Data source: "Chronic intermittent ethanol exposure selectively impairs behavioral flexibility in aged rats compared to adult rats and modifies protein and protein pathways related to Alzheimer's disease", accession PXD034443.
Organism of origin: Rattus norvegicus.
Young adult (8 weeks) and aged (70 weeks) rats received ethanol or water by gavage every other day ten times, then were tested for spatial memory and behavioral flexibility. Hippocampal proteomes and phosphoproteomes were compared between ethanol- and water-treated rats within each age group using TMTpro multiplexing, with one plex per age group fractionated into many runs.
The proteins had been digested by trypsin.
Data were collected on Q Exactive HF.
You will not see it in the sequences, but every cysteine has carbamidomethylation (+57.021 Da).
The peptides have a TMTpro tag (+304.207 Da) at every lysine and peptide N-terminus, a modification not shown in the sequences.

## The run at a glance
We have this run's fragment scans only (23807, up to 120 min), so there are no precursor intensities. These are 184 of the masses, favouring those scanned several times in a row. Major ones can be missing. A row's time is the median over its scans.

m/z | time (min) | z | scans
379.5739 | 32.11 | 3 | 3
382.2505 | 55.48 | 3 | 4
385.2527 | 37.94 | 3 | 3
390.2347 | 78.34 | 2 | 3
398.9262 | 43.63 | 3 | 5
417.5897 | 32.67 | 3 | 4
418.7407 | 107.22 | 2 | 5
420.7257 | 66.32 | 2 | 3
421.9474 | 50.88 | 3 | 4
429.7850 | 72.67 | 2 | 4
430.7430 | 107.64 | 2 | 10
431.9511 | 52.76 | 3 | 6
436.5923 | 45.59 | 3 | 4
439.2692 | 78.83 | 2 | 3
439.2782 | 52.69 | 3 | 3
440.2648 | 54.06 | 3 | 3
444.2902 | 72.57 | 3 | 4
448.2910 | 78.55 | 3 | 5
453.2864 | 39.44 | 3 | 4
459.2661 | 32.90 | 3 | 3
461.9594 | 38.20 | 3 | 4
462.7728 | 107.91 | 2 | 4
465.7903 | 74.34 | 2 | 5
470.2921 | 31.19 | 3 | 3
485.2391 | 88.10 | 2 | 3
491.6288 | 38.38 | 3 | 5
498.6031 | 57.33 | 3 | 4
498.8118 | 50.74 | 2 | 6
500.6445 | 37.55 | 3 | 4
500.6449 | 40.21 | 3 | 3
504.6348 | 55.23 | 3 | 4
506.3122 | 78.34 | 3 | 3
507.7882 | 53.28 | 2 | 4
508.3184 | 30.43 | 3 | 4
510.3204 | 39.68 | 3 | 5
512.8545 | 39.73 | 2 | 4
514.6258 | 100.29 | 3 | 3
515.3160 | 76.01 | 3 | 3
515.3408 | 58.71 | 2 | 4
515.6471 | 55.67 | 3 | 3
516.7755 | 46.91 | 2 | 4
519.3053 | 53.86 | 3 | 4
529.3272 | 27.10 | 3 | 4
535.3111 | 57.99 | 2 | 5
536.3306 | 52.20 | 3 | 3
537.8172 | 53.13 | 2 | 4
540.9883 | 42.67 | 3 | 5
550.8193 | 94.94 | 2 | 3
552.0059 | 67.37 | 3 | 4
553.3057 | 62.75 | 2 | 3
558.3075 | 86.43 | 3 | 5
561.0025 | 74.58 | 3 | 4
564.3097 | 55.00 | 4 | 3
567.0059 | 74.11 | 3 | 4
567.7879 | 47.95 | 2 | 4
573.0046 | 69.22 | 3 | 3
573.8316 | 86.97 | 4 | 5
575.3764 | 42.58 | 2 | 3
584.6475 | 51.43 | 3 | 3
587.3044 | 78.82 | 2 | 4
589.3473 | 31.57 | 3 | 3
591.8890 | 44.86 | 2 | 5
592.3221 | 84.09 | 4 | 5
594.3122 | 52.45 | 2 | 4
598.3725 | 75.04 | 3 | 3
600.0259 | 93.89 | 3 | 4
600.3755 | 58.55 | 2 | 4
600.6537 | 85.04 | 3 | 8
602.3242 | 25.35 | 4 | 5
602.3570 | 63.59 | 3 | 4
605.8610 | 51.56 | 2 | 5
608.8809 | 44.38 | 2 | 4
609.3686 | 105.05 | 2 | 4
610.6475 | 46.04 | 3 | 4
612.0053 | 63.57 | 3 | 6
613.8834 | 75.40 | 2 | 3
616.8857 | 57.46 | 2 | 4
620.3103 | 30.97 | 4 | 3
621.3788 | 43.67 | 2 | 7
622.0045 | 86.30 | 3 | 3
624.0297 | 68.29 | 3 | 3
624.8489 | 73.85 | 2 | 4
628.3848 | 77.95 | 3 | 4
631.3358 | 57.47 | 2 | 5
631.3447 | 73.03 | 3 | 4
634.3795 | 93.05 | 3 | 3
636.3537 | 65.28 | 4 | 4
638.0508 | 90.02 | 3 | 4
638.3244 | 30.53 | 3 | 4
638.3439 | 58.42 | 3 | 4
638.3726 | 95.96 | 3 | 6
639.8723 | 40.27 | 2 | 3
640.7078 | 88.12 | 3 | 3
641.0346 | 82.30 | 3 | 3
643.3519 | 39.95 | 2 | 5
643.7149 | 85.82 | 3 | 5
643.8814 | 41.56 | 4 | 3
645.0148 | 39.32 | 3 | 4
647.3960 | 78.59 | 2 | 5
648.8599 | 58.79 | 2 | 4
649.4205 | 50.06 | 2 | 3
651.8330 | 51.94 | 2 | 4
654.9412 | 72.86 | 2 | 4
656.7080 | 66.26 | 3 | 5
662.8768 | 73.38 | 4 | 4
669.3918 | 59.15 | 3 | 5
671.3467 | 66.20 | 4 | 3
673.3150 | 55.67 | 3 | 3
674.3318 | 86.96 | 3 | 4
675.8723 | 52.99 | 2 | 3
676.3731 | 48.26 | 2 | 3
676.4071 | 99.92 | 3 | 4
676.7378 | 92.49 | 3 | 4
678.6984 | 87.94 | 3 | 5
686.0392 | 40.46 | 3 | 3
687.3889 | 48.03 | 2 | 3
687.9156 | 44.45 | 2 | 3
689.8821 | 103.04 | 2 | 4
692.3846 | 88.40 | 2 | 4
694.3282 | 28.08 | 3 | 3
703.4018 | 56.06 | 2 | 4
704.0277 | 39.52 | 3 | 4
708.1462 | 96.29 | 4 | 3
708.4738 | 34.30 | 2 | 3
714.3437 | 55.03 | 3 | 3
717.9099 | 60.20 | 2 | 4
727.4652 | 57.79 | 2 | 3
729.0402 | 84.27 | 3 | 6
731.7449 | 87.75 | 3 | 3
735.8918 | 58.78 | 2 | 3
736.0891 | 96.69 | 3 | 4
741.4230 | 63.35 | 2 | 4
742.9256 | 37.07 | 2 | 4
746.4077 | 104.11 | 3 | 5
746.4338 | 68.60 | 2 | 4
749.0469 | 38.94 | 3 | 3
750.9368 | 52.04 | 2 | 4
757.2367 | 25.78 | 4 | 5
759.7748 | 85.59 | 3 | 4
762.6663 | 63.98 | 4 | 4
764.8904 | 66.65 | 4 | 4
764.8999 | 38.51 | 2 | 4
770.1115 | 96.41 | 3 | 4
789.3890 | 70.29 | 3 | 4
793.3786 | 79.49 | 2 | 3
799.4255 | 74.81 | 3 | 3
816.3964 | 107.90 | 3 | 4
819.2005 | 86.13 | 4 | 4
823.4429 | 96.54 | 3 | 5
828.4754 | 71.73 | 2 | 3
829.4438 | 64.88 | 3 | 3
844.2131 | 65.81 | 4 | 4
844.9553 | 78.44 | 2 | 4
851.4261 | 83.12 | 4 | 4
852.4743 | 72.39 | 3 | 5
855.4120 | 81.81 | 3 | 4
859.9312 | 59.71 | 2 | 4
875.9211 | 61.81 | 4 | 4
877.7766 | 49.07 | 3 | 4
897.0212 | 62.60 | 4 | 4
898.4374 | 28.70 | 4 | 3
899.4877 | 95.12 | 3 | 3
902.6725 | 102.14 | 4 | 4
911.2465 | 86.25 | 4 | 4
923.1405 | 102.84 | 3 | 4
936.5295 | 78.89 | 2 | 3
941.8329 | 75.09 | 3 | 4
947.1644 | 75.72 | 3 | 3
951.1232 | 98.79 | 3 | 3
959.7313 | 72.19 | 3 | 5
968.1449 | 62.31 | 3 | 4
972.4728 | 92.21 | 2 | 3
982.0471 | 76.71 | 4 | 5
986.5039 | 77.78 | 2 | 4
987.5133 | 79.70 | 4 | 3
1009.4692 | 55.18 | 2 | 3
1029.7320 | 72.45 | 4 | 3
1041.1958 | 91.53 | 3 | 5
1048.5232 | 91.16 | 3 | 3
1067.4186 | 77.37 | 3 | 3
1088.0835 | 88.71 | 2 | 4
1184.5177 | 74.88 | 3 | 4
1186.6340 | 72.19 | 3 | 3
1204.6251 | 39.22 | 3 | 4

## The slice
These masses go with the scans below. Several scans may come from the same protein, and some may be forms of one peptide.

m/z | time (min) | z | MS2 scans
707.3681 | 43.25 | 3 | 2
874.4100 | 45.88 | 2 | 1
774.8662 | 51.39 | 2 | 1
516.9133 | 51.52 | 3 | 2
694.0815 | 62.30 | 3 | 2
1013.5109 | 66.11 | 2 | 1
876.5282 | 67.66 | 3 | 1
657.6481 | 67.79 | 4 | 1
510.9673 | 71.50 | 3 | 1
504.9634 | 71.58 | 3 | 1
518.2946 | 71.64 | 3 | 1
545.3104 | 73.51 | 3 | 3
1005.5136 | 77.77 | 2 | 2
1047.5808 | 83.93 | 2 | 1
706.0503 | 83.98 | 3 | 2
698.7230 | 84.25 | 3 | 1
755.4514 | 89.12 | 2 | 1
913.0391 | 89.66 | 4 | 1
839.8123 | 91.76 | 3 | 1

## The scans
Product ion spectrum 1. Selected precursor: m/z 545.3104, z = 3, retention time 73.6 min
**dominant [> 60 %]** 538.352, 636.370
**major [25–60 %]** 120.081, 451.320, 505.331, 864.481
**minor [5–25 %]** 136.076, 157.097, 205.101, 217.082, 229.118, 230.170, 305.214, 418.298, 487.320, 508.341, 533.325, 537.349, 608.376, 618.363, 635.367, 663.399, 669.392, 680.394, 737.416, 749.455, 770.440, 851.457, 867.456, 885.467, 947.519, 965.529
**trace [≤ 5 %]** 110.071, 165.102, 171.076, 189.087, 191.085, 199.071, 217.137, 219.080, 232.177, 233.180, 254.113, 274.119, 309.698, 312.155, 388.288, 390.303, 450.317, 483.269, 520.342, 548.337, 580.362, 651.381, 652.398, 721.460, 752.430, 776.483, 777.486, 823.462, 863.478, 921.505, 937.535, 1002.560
Proposed sequence: LSMIN[Deamidated]TMSK (high, 99%)
Source protein: Endophilin-A1 (Sh3gl2, O35179)
Ion assignments: 189.09 -> int(N[Deamidated]T-CO), 191.09 -> int(SM-CO), 199.07 -> int(N[Deamidated]T-H2O), 217.08 -> int(N[Deamidated]T), 219.08 -> int(SM), 229.12 -> int(IN[Deamidated]), 305.21 -> intact tag, 390.30 -> a1, 418.30 -> b1, 451.32 -> y1, 487.32 -> b2-H2O, 505.33 -> b2, 520.34 -> y2-H2O, 538.35 -> y2, 608.38 -> a3, 618.36 -> b3-H2O, 636.37 -> b3, 651.38 -> y3-H2O, 669.39 -> y3, 721.46 -> a4, 749.46 -> b4, 752.43 -> y4-H2O, 770.44 -> y4, 864.48 -> b5, 867.46 -> y5-H2O, 885.47 -> y5, 937.54 -> a6, 947.52 -> b6-H2O, 965.53 -> b6

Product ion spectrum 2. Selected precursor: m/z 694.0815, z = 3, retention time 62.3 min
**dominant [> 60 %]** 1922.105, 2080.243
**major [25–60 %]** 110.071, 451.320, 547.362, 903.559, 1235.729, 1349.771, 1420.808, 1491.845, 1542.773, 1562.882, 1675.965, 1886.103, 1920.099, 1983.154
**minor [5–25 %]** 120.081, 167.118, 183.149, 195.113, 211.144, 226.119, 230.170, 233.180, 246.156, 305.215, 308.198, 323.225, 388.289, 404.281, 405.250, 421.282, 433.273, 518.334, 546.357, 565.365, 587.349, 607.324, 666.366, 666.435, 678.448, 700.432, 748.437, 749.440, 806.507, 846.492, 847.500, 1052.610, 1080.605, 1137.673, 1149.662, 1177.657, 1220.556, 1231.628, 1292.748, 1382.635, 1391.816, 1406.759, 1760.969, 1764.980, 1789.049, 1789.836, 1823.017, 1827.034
Proposed sequence: GFMKEELSVK (low, 60%)
Source protein: Cystathionine beta-synthase (Cbs, P32232), if the peptide is right
Ion assignments: 120.08 -> imm(F), 305.22 -> intact tag, 451.32 -> y1

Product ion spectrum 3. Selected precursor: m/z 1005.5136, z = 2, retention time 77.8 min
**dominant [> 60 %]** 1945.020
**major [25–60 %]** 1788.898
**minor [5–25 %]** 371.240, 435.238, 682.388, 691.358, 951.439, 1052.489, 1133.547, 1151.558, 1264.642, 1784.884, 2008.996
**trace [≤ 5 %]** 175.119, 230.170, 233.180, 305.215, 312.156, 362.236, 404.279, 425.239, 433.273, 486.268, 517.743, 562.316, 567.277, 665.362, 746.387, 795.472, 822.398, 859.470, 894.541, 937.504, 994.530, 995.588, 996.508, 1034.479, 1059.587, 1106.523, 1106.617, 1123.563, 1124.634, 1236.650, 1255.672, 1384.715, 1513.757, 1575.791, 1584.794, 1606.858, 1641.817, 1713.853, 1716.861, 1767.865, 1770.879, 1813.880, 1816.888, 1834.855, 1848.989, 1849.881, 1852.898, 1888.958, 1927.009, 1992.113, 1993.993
Proposed sequence: GAEEMETVIPVDIM[Oxidation]R (high, 99%)
Source protein: Parkinson disease protein 7 homolog (Park7, O88767)
Ion assignments: 175.12 -> y1, 305.22 -> intact tag, 312.16 -> int(PVD), 362.24 -> b1, 371.24 -> y3-CH4SO, 425.24 -> int(IPVD), 433.27 -> b2, 435.24 -> y3, 486.27 -> y4-CH4SO, 562.32 -> b3, 682.39 -> y6-CH4SO, 691.36 -> b4, 746.39 -> y6, 795.47 -> y7-CH4SO, 822.40 -> b5, 859.47 -> y7, 894.54 -> y8-CH4SO, 951.44 -> b6, 995.59 -> y9-CH4SO, 996.51 -> parent-H2O++, 1034.48 -> b7-H2O, 1052.49 -> b7, 1059.59 -> y9, 1123.56 -> a8, 1124.63 -> y10-CH4SO, 1133.55 -> b8-H2O, 1151.56 -> b8, 1236.65 -> a9, 1255.67 -> y11-CH4SO, 1264.64 -> b9, 1384.72 -> y12-CH4SO, 1513.76 -> y13-CH4SO, 1575.79 -> b12, 1584.79 -> y14-CH4SO

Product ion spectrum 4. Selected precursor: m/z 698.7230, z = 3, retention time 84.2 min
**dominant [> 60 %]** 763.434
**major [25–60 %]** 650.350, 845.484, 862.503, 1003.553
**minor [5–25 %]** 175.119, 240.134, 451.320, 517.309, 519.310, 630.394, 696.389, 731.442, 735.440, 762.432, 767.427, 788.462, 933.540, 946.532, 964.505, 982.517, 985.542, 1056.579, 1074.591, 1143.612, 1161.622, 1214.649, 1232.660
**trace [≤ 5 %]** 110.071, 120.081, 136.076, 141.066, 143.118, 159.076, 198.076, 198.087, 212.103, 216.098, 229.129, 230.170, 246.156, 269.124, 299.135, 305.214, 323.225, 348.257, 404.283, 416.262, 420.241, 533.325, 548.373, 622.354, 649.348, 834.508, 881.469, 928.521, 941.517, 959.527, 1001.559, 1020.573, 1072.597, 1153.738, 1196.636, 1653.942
Proposed sequence: VDMLVASAGTGGTITGIAR (high, 99%)
Source protein: Cystathionine beta-synthase (Cbs, P32232)
Ion assignments: 141.07 -> int(AS-H2O), 159.08 -> int(AS), 175.12 -> y1, 198.09 -> int(SAG-H2O), 216.10 -> int(SAG), 229.13 -> y2-NH3, 246.16 -> y2, 305.21 -> intact tag, 404.28 -> b1, 416.26 -> y4, 517.31 -> y5, 519.31 -> b2, 622.35 -> a3, 630.39 -> y6, 650.35 -> b3, 731.44 -> y7, 735.44 -> a4, 763.43 -> b4, 788.46 -> y8, 834.51 -> a5, 845.48 -> y9, 862.50 -> b5, 928.52 -> y10-H2O, 933.54 -> b6, 946.53 -> y10, 985.54 -> y11-H2O, 1003.55 -> y11, 1020.57 -> b7, 1056.58 -> y12-H2O, 1074.59 -> y12, 1143.61 -> y13-H2O, 1161.62 -> y13, 1214.65 -> y14-H2O, 1232.66 -> y14

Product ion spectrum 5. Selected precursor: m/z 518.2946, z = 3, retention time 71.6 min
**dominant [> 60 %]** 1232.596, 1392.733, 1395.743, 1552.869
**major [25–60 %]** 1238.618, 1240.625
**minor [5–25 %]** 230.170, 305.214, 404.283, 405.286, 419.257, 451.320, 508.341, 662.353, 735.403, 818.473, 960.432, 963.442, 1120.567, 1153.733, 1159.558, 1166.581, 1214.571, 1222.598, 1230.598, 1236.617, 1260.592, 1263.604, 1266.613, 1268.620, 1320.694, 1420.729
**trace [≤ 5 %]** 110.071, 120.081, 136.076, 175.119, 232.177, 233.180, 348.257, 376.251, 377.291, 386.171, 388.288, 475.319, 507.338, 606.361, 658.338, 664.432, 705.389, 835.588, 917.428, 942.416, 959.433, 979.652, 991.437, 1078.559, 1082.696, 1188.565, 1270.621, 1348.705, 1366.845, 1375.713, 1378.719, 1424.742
Proposed sequence: unidentified

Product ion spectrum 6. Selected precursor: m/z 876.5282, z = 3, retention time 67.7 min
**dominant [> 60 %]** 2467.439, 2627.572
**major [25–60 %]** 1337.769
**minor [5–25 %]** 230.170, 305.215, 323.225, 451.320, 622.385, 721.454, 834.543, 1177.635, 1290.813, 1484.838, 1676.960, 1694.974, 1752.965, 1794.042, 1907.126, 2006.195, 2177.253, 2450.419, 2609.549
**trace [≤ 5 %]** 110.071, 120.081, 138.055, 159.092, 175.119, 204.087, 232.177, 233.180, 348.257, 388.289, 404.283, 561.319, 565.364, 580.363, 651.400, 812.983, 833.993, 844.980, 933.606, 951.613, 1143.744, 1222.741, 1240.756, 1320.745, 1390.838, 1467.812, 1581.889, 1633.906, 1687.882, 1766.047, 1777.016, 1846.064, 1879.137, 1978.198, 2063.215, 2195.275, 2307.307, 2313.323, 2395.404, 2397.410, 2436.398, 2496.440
Proposed sequence: VKDRDDFPIVLVGNK (high, 99%)
Source protein: Ras-related protein R-Ras (Rras, D3Z8L7)
Ion assignments: 120.08 -> imm(F), 305.22 -> intact tag, 404.28 -> b1, 451.32 -> y1, 565.36 -> y2, 622.39 -> y3, 721.45 -> y4, 834.54 -> y5, 933.61 -> y6, 951.61 -> b3, 1143.74 -> y8, 1222.74 -> b5, 1290.81 -> y9, 1320.75 -> b6-NH3, 1337.77 -> b6, 1467.81 -> b7-NH3, 1484.84 -> b7, 1581.89 -> b8, 1676.96 -> y12, 1694.97 -> b9, 1766.05 -> a10, 1777.02 -> b10-NH3, 1794.04 -> b10, 1879.14 -> a11, 1907.13 -> b11, 1978.20 -> a12, 2006.20 -> b12, 2063.22 -> b13, 2177.25 -> b14, 2627.57 -> parent

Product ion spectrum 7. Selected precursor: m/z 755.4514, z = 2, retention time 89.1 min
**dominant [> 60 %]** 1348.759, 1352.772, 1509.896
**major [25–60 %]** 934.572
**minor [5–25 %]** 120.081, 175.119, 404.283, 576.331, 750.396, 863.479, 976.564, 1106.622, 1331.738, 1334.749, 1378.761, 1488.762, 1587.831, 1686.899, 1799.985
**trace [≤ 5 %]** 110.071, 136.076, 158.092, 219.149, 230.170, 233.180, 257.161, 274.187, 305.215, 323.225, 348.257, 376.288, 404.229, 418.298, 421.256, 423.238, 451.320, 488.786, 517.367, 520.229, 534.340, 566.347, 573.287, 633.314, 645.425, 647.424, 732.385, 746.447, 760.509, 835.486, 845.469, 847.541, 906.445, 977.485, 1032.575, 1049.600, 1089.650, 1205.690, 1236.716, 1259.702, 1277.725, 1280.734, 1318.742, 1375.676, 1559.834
Proposed sequence: VGDSSLLIFVR (high, 99%)
Source protein: Growth arrest-specific 2 like 1 (Predicted), isoform CRA_b (Gas2l1, A6IKK5)
Ion assignments: 120.08 -> imm(F), 158.09 -> y1-NH3, 175.12 -> y1, 257.16 -> y2-NH3, 274.19 -> y2, 305.22 -> intact tag, 376.29 -> a1, 404.23 -> y3-NH3, 404.28 -> b1, 421.26 -> y3, 534.34 -> y4, 576.33 -> b3, 647.42 -> y5, 732.39 -> b5-H2O, 746.45 -> parent-H2O++, 750.40 -> b5, 760.51 -> y6, 835.49 -> a6, 845.47 -> b6-H2O, 847.54 -> y7, 863.48 -> b6, 934.57 -> y8, 976.56 -> b7, 1032.58 -> y9-NH3, 1049.60 -> y9, 1089.65 -> b8, 1106.62 -> y10, 1236.72 -> b9, 1509.90 -> parent

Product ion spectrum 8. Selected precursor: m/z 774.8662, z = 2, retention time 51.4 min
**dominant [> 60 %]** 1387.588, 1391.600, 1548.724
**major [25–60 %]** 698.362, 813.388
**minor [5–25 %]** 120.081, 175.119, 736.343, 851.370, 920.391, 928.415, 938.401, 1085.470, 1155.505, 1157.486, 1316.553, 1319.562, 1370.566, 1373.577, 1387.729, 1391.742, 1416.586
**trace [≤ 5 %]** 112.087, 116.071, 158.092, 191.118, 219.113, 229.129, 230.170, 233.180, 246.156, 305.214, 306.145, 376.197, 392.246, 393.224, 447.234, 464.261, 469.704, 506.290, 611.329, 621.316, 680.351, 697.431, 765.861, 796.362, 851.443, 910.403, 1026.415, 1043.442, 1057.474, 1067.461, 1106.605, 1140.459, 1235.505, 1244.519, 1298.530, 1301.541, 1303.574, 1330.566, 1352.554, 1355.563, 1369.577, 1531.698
Proposed sequence: SNDDDSFAFAR (high, 99%)
Source protein: Cystathionine beta-synthase (Cbs, P32232)
Ion assignments: 112.09 -> imm(R-NH3), 120.08 -> imm(F), 158.09 -> y1-NH3, 175.12 -> y1, 229.13 -> y2-NH3, 246.16 -> y2, 305.21 -> intact tag, 306.15 -> int(SFA), 376.20 -> y3-NH3, 392.25 -> b1, 393.22 -> y3, 447.23 -> y4-NH3, 464.26 -> y4, 506.29 -> b2, 611.33 -> y5, 621.32 -> b3, 680.35 -> y6-H2O, 698.36 -> y6, 736.34 -> b4, 765.86 -> parent-H2O++, 796.36 -> y7-NH3, 813.39 -> y7, 851.37 -> b5, 910.40 -> y8-H2O, 920.39 -> b6-H2O, 928.42 -> y8, 938.40 -> b6, 1026.42 -> y9-NH3, 1043.44 -> y9, 1057.47 -> a7, 1067.46 -> b7-H2O, 1085.47 -> b7, 1140.46 -> y10-NH3, 1157.49 -> y10, 1303.57 -> b9, 1548.72 -> parent

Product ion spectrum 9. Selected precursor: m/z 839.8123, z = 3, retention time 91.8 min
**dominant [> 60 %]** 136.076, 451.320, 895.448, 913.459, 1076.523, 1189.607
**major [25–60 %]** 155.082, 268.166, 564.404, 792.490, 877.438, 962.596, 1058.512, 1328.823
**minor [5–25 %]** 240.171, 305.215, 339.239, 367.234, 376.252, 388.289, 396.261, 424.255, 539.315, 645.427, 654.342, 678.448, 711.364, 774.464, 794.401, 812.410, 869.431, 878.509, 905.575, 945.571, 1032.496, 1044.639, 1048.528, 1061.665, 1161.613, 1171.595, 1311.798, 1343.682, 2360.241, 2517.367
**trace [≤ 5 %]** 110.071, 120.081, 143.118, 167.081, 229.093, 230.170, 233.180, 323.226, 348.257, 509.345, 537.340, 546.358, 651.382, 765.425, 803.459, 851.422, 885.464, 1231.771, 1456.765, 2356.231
Proposed sequence: AYDGTTYLPGIVGLNNIK (high, 99%)
Source protein: Ubiquitin carboxyl-terminal hydrolase 39 (Usp39, A6IAA2)
Ion assignments: 136.08 -> imm(Y), 155.08 -> int(PG), 229.09 -> int(NN), 268.17 -> int(LPG), 305.22 -> intact tag, 348.26 -> a1, 367.23 -> int(PGIV), 376.25 -> b1, 424.26 -> int(PGIVG), 451.32 -> y1, 537.34 -> int(PGIVGL), 539.32 -> b2, 564.40 -> y2, 654.34 -> b3, 678.45 -> y3, 711.36 -> b4, 792.49 -> y4, 794.40 -> b5-H2O, 812.41 -> b5, 885.46 -> a6, 895.45 -> b6-H2O, 905.58 -> y5, 913.46 -> b6, 945.57 -> y6-NH3, 962.60 -> y6, 1044.64 -> y7-NH3, 1048.53 -> a7, 1058.51 -> b7-H2O, 1061.67 -> y7, 1076.52 -> b7, 1161.61 -> a8, 1171.60 -> b8-H2O, 1189.61 -> b8, 1231.77 -> y9, 1311.80 -> y10-NH3, 1328.82 -> y10, 1343.68 -> b10, 1456.77 -> b11

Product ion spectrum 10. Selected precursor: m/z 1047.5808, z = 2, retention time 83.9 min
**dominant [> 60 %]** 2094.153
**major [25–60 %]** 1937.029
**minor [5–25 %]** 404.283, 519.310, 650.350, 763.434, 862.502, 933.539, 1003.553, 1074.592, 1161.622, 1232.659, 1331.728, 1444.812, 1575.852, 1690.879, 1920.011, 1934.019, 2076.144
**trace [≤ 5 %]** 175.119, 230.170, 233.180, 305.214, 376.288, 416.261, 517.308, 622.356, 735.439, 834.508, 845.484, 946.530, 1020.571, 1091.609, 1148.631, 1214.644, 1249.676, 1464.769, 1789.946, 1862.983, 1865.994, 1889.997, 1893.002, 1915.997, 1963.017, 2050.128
Same neutral mass as scan 4, in a different charge state and at about the same time. Shared peaks include scan 4's y4, y5, y9, y10, y11, y12, y13 and y14.
Proposed sequence: VDMLVASAGTGGTITGIAR (high, 99%)
Source protein: Cystathionine beta-synthase (Cbs, P32232)
Ion assignments: 175.12 -> y1, 305.21 -> intact tag, 376.29 -> a1, 404.28 -> b1, 416.26 -> y4, 517.31 -> y5, 519.31 -> b2, 622.36 -> a3, 650.35 -> b3, 735.44 -> a4, 763.43 -> b4, 834.51 -> a5, 845.48 -> y9, 862.50 -> b5, 933.54 -> b6, 946.53 -> y10, 1003.55 -> y11, 1020.57 -> b7, 1074.59 -> y12, 1091.61 -> b8, 1148.63 -> b9, 1161.62 -> y13, 1214.64 -> y14-H2O, 1232.66 -> y14, 1249.68 -> b10, 1331.73 -> y15, 1444.81 -> y16, 1464.77 -> b13, 1575.85 -> y17, 1690.88 -> y18, 2094.15 -> parent

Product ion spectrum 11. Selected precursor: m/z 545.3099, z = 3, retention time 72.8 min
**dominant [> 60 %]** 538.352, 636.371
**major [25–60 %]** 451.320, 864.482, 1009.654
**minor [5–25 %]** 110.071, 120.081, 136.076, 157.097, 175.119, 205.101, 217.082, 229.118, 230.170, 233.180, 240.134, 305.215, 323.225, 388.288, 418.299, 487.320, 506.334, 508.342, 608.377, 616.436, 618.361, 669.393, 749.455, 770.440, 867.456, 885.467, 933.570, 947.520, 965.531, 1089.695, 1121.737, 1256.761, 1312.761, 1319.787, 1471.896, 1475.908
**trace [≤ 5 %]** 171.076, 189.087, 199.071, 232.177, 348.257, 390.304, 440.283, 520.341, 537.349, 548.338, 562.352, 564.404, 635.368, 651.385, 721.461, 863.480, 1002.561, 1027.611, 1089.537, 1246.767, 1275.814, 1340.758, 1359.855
Same precursor as scan 1. The peaks in common include that scan's b4, b5, b6, y1, y2, y3, y4 and y5.
Proposed sequence: LSMIN[Deamidated]TMSK (high, 99%)
Source protein: Endophilin-A1 (Sh3gl2, O35179)
Ion assignments: 189.09 -> int(N[Deamidated]T-CO), 199.07 -> int(N[Deamidated]T-H2O), 217.08 -> int(N[Deamidated]T), 229.12 -> int(IN[Deamidated]), 305.22 -> intact tag, 390.30 -> a1, 418.30 -> b1, 451.32 -> y1, 487.32 -> b2-H2O, 520.34 -> y2-H2O, 538.35 -> y2, 608.38 -> a3, 618.36 -> b3-H2O, 636.37 -> b3, 651.39 -> y3-H2O, 669.39 -> y3, 721.46 -> a4, 749.46 -> b4, 770.44 -> y4, 864.48 -> b5, 867.46 -> y5-H2O, 885.47 -> y5, 947.52 -> b6-H2O, 965.53 -> b6

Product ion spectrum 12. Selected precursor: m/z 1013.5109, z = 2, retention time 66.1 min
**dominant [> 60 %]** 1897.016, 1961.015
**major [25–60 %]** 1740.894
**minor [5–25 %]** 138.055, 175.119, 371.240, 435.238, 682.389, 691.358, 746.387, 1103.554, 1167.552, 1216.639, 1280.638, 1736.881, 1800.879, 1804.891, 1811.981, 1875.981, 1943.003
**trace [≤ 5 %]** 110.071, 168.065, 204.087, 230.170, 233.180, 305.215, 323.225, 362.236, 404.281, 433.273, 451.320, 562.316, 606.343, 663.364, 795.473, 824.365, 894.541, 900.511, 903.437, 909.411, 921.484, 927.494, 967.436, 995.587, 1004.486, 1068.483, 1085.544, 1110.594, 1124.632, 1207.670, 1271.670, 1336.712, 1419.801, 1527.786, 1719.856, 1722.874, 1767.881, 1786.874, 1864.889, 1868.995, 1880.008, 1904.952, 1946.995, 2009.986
Relative to scan 3, the neutral mass is about 15.99 Da heavier. Shared peaks include scan 3's b1, b2, b3, b4, y1, y3 and y6. Moved by the same mass: that scan's b6 to 967.44, b7 to 1068.48, b8 to 1167.55, b9 to 1280.64.
Proposed sequence: GAEEM[Oxidation]ETVIPVDIM[Oxidation]R (fairly high, 90%)
Source protein: Parkinson disease protein 7 homolog (Park7, O88767)
Ion assignments: 175.12 -> y1, 305.22 -> intact tag, 362.24 -> b1, 371.24 -> y3-CH4SO, 433.27 -> b2, 435.24 -> y3, 562.32 -> b3, 663.36 -> a4, 682.39 -> y6-CH4SO, 691.36 -> b4, 746.39 -> y6, 795.47 -> y7-CH4SO, 894.54 -> y8-CH4SO, 903.44 -> b6-CH4SO, 967.44 -> b6, 995.59 -> y9-CH4SO, 1004.49 -> b7-CH4SO, 1068.48 -> b7, 1103.55 -> b8-CH4SO, 1124.63 -> y10-CH4SO, 1167.55 -> b8, 1216.64 -> b9-CH4SO, 1271.67 -> y11-CH4SO, 1280.64 -> b9, 1527.79 -> b12-CH4SO

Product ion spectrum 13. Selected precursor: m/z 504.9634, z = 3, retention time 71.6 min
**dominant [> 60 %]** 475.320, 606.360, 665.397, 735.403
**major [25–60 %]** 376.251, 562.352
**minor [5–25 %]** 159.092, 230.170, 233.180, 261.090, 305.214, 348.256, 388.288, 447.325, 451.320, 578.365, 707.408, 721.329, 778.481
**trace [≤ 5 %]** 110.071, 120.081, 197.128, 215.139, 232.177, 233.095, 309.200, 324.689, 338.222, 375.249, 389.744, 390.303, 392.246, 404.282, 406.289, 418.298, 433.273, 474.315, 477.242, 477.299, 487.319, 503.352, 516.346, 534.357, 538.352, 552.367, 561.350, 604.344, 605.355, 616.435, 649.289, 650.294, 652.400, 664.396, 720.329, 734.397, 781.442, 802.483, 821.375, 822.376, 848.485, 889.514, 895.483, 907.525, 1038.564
Proposed sequence: AVMEIMT[Dehydrated]K (fairly high, 90%)
Source protein: Endophilin-A1 (Sh3gl2, O35179)
Ion assignments: 233.10 -> int(ME-CO), 261.09 -> int(ME), 305.21 -> intact tag, 324.69 -> y3-NH3++, 348.26 -> a1, 376.25 -> b1, 389.74 -> y4++, 447.33 -> a2, 451.32 -> y1, 475.32 -> b2, 516.35 -> y2-H2O, 534.36 -> y2, 578.37 -> a3, 606.36 -> b3, 665.40 -> y3, 707.41 -> a4, 735.40 -> b4, 778.48 -> y4, 848.49 -> b5, 889.51 -> y5-H2O, 907.53 -> y5, 1038.56 -> y6

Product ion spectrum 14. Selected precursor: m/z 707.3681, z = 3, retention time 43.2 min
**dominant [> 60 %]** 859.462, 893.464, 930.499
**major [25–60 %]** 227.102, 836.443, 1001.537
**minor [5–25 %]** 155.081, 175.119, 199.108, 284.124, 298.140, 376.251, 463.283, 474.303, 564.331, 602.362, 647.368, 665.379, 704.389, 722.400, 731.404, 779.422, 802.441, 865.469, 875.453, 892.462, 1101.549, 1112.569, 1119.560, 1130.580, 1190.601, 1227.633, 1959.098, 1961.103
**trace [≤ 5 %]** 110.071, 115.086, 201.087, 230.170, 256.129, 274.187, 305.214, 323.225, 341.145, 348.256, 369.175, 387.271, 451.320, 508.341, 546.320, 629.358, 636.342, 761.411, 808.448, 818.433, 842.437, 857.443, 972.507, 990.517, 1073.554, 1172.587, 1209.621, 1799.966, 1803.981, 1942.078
Proposed sequence: ASTTGGGGPEAAGAEQSLVR (high, 99%)
Source protein: Tumor suppressor 2, mitochondrial calcium regulator (Tusc2, D3Z8Q5)
Ion assignments: 155.08 -> int(GP), 175.12 -> y1, 199.11 -> int(PE-CO), 201.09 -> int(EA), 227.10 -> int(PE), 274.19 -> y2, 284.12 -> int(GPE), 298.14 -> int(PEA), 305.21 -> intact tag, 341.15 -> int(GGPE), 348.26 -> a1, 369.18 -> int(PEAA), 376.25 -> b1, 387.27 -> y3, 463.28 -> b2, 474.30 -> y4, 546.32 -> b3-H2O, 564.33 -> b3, 602.36 -> y5, 647.37 -> b4-H2O, 665.38 -> b4, 704.39 -> b5-H2O, 722.40 -> b5, 731.40 -> y6, 761.41 -> b6-H2O, 779.42 -> b6, 802.44 -> y7, 808.45 -> a7, 818.43 -> b7-H2O, 836.44 -> b7, 842.44 -> y8-NH3, 859.46 -> y8, 865.47 -> a8, 875.45 -> b8-H2O, 893.46 -> b8, 930.50 -> y9, 972.51 -> b9-H2O, 990.52 -> b9, 1001.54 -> y10, 1101.55 -> b10-H2O, 1112.57 -> y11-H2O, 1119.56 -> b10, 1130.58 -> y11, 1172.59 -> b11-H2O, 1190.60 -> b11, 1209.62 -> y12-H2O, 1227.63 -> y12

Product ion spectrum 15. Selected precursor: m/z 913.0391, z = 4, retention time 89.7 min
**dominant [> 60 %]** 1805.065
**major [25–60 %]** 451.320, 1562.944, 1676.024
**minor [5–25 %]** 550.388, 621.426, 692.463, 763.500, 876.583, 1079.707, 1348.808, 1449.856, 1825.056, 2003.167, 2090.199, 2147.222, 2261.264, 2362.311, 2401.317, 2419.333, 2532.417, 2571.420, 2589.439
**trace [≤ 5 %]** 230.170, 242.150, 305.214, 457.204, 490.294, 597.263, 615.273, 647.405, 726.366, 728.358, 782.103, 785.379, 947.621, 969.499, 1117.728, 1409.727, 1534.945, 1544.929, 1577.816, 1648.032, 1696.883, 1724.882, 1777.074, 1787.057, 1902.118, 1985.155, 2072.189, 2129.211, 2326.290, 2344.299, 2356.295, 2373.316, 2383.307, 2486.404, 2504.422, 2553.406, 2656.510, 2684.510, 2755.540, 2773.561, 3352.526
Proposed sequence: AGTLKPGDTIIEPTSGNTGIGLALAAAVK (high, 99%)
Source protein: Cystathionine beta-synthase (Cbs, P32232)
Ion assignments: 242.15 -> int(GLA), 305.21 -> intact tag, 451.32 -> y1, 457.20 -> int(PTSGN), 550.39 -> y2, 621.43 -> y3, 647.41 -> b4, 692.46 -> y4, 763.50 -> y5, 876.58 -> y6, 947.62 -> y7, 1079.71 -> b5, 1117.73 -> y9, 1348.81 -> b8, 1449.86 -> b9, 1534.95 -> a10, 1544.93 -> b10-H2O, 1562.94 -> b10, 1648.03 -> a11, 1676.02 -> b11, 1777.07 -> a12, 1787.06 -> b12-H2O, 1805.07 -> b12, 1902.12 -> b13, 1985.16 -> b14-H2O, 2003.17 -> b14, 2072.19 -> b15-H2O, 2090.20 -> b15, 2129.21 -> b16-H2O, 2147.22 -> b16, 2261.26 -> b17, 2344.30 -> b18-H2O, 2362.31 -> b18, 2401.32 -> b19-H2O, 2419.33 -> b19, 2504.42 -> a20, 2532.42 -> b20, 2553.41 -> y24-NH3, 2571.42 -> b21-H2O, 2589.44 -> b21, 2684.51 -> b22-H2O, 2755.54 -> b23-H2O, 2773.56 -> b23

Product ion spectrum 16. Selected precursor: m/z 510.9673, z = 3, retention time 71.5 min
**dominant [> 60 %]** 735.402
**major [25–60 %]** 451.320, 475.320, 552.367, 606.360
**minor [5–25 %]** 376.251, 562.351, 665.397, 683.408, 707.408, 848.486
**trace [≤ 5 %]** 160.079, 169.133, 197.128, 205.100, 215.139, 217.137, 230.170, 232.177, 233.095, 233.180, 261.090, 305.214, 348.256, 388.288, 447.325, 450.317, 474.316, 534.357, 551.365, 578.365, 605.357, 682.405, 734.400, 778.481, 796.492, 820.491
Against scan 13, the neutral mass is about 18.01 Da heavier. Recurring here: that scan's b1, b2, b3, b4, b5 and y1. Moved by the same mass: scan 13's y2 to 552.37, y3 to 683.41, y4 to 796.49.
Proposed sequence: AVMEIMTK (high, 99%)
Source protein: Endophilin-A1 (Sh3gl2, O35179)
Ion assignments: 205.10 -> int(MT-CO), 233.10 -> int(MT), 261.09 -> int(ME), 305.21 -> intact tag, 348.26 -> a1, 376.25 -> b1, 447.33 -> a2, 451.32 -> y1, 475.32 -> b2, 534.36 -> y2-H2O, 552.37 -> y2, 578.37 -> a3, 606.36 -> b3, 665.40 -> y3-H2O, 683.41 -> y3, 707.41 -> a4, 735.40 -> b4, 778.48 -> y4-H2O, 796.49 -> y4, 820.49 -> a5, 848.49 -> b5

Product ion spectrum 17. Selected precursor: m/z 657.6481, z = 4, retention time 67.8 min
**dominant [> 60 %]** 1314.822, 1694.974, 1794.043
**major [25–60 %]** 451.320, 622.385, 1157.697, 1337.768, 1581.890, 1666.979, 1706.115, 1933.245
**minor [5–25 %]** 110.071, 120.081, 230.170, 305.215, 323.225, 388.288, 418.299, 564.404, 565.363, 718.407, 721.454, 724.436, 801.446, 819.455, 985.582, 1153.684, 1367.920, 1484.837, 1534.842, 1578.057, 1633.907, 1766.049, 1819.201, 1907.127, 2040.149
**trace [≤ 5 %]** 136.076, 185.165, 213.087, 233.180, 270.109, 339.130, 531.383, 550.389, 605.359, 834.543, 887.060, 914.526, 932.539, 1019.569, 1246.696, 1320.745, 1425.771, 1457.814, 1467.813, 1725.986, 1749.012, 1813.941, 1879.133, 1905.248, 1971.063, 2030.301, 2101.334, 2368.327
The same neutral mass as scan 6, at another charge and at about the same time. Recurring here: scan 6's b9, b10, b11, y1, y2, y3, y4 and y5.
Proposed sequence: VKDRDDFPIVLVGNK (high, 99%)
Source protein: Ras-related protein R-Ras (Rras, D3Z8L7)
Ion assignments: 120.08 -> imm(F), 305.22 -> intact tag, 451.32 -> y1, 565.36 -> y2, 605.36 -> y3-NH3, 622.39 -> y3, 721.45 -> y4, 834.54 -> y5, 1320.75 -> b6-NH3, 1337.77 -> b6, 1467.81 -> b7-NH3, 1484.84 -> b7, 1581.89 -> b8, 1666.98 -> a9, 1694.97 -> b9, 1766.05 -> a10, 1794.04 -> b10, 1879.13 -> a11, 1907.13 -> b11

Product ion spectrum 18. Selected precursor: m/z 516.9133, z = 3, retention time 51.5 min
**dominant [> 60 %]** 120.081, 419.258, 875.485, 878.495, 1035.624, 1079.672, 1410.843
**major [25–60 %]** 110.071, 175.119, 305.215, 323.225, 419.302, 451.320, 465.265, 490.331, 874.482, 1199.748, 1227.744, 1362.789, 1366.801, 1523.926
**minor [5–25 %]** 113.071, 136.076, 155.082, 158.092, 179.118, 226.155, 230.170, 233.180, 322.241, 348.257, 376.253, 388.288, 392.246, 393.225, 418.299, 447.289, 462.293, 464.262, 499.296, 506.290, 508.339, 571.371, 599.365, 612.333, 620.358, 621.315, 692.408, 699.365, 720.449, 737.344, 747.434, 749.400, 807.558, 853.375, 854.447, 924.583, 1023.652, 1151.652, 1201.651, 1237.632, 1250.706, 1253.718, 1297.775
Same neutral mass as scan 8, in a different charge state and at about the same time. The peaks in common include scan 8's b1, b2, b3, y1, y3 and y4.
Proposed sequence: SNDDDSFAFAR (fairly high, 90%)
Source protein: Cystathionine beta-synthase (Cbs, P32232)
Ion assignments: 120.08 -> imm(F), 158.09 -> y1-NH3, 175.12 -> y1, 305.22 -> intact tag, 392.25 -> b1, 393.23 -> y3, 464.26 -> y4, 506.29 -> b2, 621.32 -> b3

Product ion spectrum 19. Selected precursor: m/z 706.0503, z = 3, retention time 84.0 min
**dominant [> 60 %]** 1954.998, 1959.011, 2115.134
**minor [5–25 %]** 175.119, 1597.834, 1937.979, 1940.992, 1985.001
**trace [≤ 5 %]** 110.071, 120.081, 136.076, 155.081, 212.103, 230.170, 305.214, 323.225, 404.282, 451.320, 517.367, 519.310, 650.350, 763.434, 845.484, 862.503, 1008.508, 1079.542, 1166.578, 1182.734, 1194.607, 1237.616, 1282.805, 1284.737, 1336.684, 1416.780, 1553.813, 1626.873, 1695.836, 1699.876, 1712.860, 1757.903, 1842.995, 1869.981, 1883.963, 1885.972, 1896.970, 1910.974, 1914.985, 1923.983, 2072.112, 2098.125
Proposed sequence: no confident match

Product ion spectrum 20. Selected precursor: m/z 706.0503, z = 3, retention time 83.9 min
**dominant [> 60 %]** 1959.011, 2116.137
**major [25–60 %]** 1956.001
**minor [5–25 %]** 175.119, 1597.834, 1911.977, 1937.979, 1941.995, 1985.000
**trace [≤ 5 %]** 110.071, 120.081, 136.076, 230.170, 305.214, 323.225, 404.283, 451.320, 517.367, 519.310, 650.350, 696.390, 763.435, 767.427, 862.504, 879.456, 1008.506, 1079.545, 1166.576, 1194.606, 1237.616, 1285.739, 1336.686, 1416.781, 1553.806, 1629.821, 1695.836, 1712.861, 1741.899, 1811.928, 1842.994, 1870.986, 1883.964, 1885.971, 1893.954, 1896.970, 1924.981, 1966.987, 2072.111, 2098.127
Proposed sequence: not identified

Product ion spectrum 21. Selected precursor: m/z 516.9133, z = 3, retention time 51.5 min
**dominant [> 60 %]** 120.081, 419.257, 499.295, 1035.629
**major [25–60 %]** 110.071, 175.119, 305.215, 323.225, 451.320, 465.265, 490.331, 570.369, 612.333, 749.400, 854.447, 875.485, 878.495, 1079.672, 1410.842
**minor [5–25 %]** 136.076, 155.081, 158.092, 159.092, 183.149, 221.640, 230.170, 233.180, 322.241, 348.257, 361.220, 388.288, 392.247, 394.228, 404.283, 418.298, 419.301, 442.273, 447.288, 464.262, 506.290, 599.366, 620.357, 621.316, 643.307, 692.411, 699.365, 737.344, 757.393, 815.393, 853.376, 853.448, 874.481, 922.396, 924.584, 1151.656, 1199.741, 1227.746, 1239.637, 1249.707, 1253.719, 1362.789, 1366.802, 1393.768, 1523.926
The same precursor as scan 18 and at about the same time. The peaks in common include scan 18's b1, b2, b3, y1 and y4.
Proposed sequence: SNDDDSFAFAR (fairly high, 90%)
Source protein: Cystathionine beta-synthase (Cbs, P32232)
Ion assignments: 120.08 -> imm(F), 158.09 -> y1-NH3, 175.12 -> y1, 305.22 -> intact tag, 392.25 -> b1, 464.26 -> y4, 506.29 -> b2, 621.32 -> b3

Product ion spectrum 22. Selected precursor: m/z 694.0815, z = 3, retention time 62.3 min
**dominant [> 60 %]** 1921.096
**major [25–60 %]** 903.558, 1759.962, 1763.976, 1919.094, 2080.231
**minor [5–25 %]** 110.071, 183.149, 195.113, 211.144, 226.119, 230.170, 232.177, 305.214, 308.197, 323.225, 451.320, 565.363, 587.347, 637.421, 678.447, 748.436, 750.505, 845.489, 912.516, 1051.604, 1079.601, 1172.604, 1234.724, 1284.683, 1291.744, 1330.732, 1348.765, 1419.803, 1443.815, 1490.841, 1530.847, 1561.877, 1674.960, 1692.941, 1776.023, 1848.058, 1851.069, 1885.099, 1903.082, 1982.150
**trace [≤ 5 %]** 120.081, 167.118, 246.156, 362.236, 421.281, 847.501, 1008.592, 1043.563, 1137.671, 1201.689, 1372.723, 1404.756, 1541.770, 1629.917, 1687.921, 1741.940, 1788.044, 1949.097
Proposed sequence: GFMKEELSVK (fairly high, 90%)
Source protein: Cystathionine beta-synthase (Cbs, P32232)
Ion assignments: 120.08 -> imm(F), 305.21 -> intact tag, 362.24 -> b1, 451.32 -> y1, 637.42 -> y3, 750.51 -> y4, 1008.59 -> y6, 1201.69 -> b5, 1330.73 -> b6, 1443.82 -> b7, 1530.85 -> b8, 1629.92 -> b9, 2080.23 -> parent

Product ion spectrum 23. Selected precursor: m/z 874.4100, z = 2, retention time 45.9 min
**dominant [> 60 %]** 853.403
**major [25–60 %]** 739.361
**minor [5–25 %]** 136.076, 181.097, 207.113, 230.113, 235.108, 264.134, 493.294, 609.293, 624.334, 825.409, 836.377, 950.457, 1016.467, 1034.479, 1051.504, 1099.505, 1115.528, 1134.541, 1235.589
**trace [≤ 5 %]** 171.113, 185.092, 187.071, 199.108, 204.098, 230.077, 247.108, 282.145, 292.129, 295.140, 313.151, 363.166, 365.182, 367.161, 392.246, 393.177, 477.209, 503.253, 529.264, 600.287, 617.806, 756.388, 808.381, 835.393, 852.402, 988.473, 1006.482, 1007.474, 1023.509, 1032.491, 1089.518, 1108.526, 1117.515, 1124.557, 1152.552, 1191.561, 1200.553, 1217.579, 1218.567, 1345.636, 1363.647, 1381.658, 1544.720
Proposed sequence: STMDNPTTTQYAN (high, 99%)
Source protein: Dynein light chain roadblock-type 1 (Dynlrb1, P62628)
Ion assignments: 136.08 -> imm(Y), 171.11 -> int(PT-CO), 181.10 -> int(PT-H2O), 187.07 -> y2-NH3, 199.11 -> int(PT), 204.10 -> y2, 207.11 -> int(YA-CO), 230.08 -> int(DN), 230.11 -> int(TQ), 235.11 -> int(YA), 264.13 -> int(QY-CO), 292.13 -> int(QY), 295.14 -> int(NPT-H2O), 313.15 -> int(NPT), 363.17 -> int(QYA), 367.16 -> y3, 392.25 -> b1, 393.18 -> int(TQY), 477.21 -> y4-H2O, 493.29 -> b2, 529.26 -> int(PTTTQ), 624.33 -> b3, 739.36 -> b4, 825.41 -> a5, 835.39 -> b5-H2O, 836.38 -> b5-NH3, 853.40 -> b5, 950.46 -> b6, 1023.51 -> a7, 1034.48 -> b7-NH3, 1051.50 -> b7, 1124.56 -> a8, 1134.54 -> b8-H2O, 1152.55 -> b8, 1235.59 -> b9-H2O, 1363.65 -> b10-H2O, 1381.66 -> b10, 1544.72 -> b11

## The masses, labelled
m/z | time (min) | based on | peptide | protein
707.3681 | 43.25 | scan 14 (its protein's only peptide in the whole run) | ASTTGGGGPEAAGAEQSLVR | Tusc2 (rests on one peptide)
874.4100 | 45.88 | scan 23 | STMDNPTTTQYAN | Dynlrb1
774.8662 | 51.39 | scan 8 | SNDDDSFAFAR | Cbs
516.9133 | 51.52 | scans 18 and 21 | SNDDDSFAFAR | Cbs
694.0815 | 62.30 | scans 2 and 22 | GFMKEELSVK | Cbs
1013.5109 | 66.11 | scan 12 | GAEEM[Oxidation]ETVIPVDIM[Oxidation]R | Park7
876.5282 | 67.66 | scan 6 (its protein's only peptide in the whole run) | VKDRDDFPIVLVGNK | Rras (rests on one peptide)
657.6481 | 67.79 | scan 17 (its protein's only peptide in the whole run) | VKDRDDFPIVLVGNK | Rras (rests on one peptide)
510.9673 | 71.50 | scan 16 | AVMEIMTK | Sh3gl2
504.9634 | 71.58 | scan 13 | AVMEIMT[Dehydrated]K | Sh3gl2
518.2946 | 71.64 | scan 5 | unknown | -
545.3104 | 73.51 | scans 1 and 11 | LSMIN[Deamidated]TMSK | Sh3gl2
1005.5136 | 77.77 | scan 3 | GAEEMETVIPVDIM[Oxidation]R | Park7
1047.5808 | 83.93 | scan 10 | VDMLVASAGTGGTITGIAR | Cbs
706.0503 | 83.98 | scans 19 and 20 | unknown | -
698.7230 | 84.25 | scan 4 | VDMLVASAGTGGTITGIAR | Cbs
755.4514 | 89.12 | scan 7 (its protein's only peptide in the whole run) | VGDSSLLIFVR | Gas2l1 (rests on one peptide)
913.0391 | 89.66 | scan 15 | AGTLKPGDTIIEPTSGNTGIGLALAAAVK | Cbs
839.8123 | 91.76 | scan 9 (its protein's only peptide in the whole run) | AYDGTTYLPGIVGLNNIK | Usp39 (rests on one peptide)

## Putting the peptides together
- Scans 1, 11, 13 and 16: 2 peptides of Endophilin-A1 (Sh3gl2, O35179). These scans cover residues 46-53 and 68-76 of its 352 residues.
- Scans 4, 8, 10, 15, 18, 21 and 22: 4 peptides of Cystathionine beta-synthase (Cbs, P32232). These scans cover residues 130-158, 245-263, 323-333 and 392-401 of its 561 residues. Scan 2 may belong here too.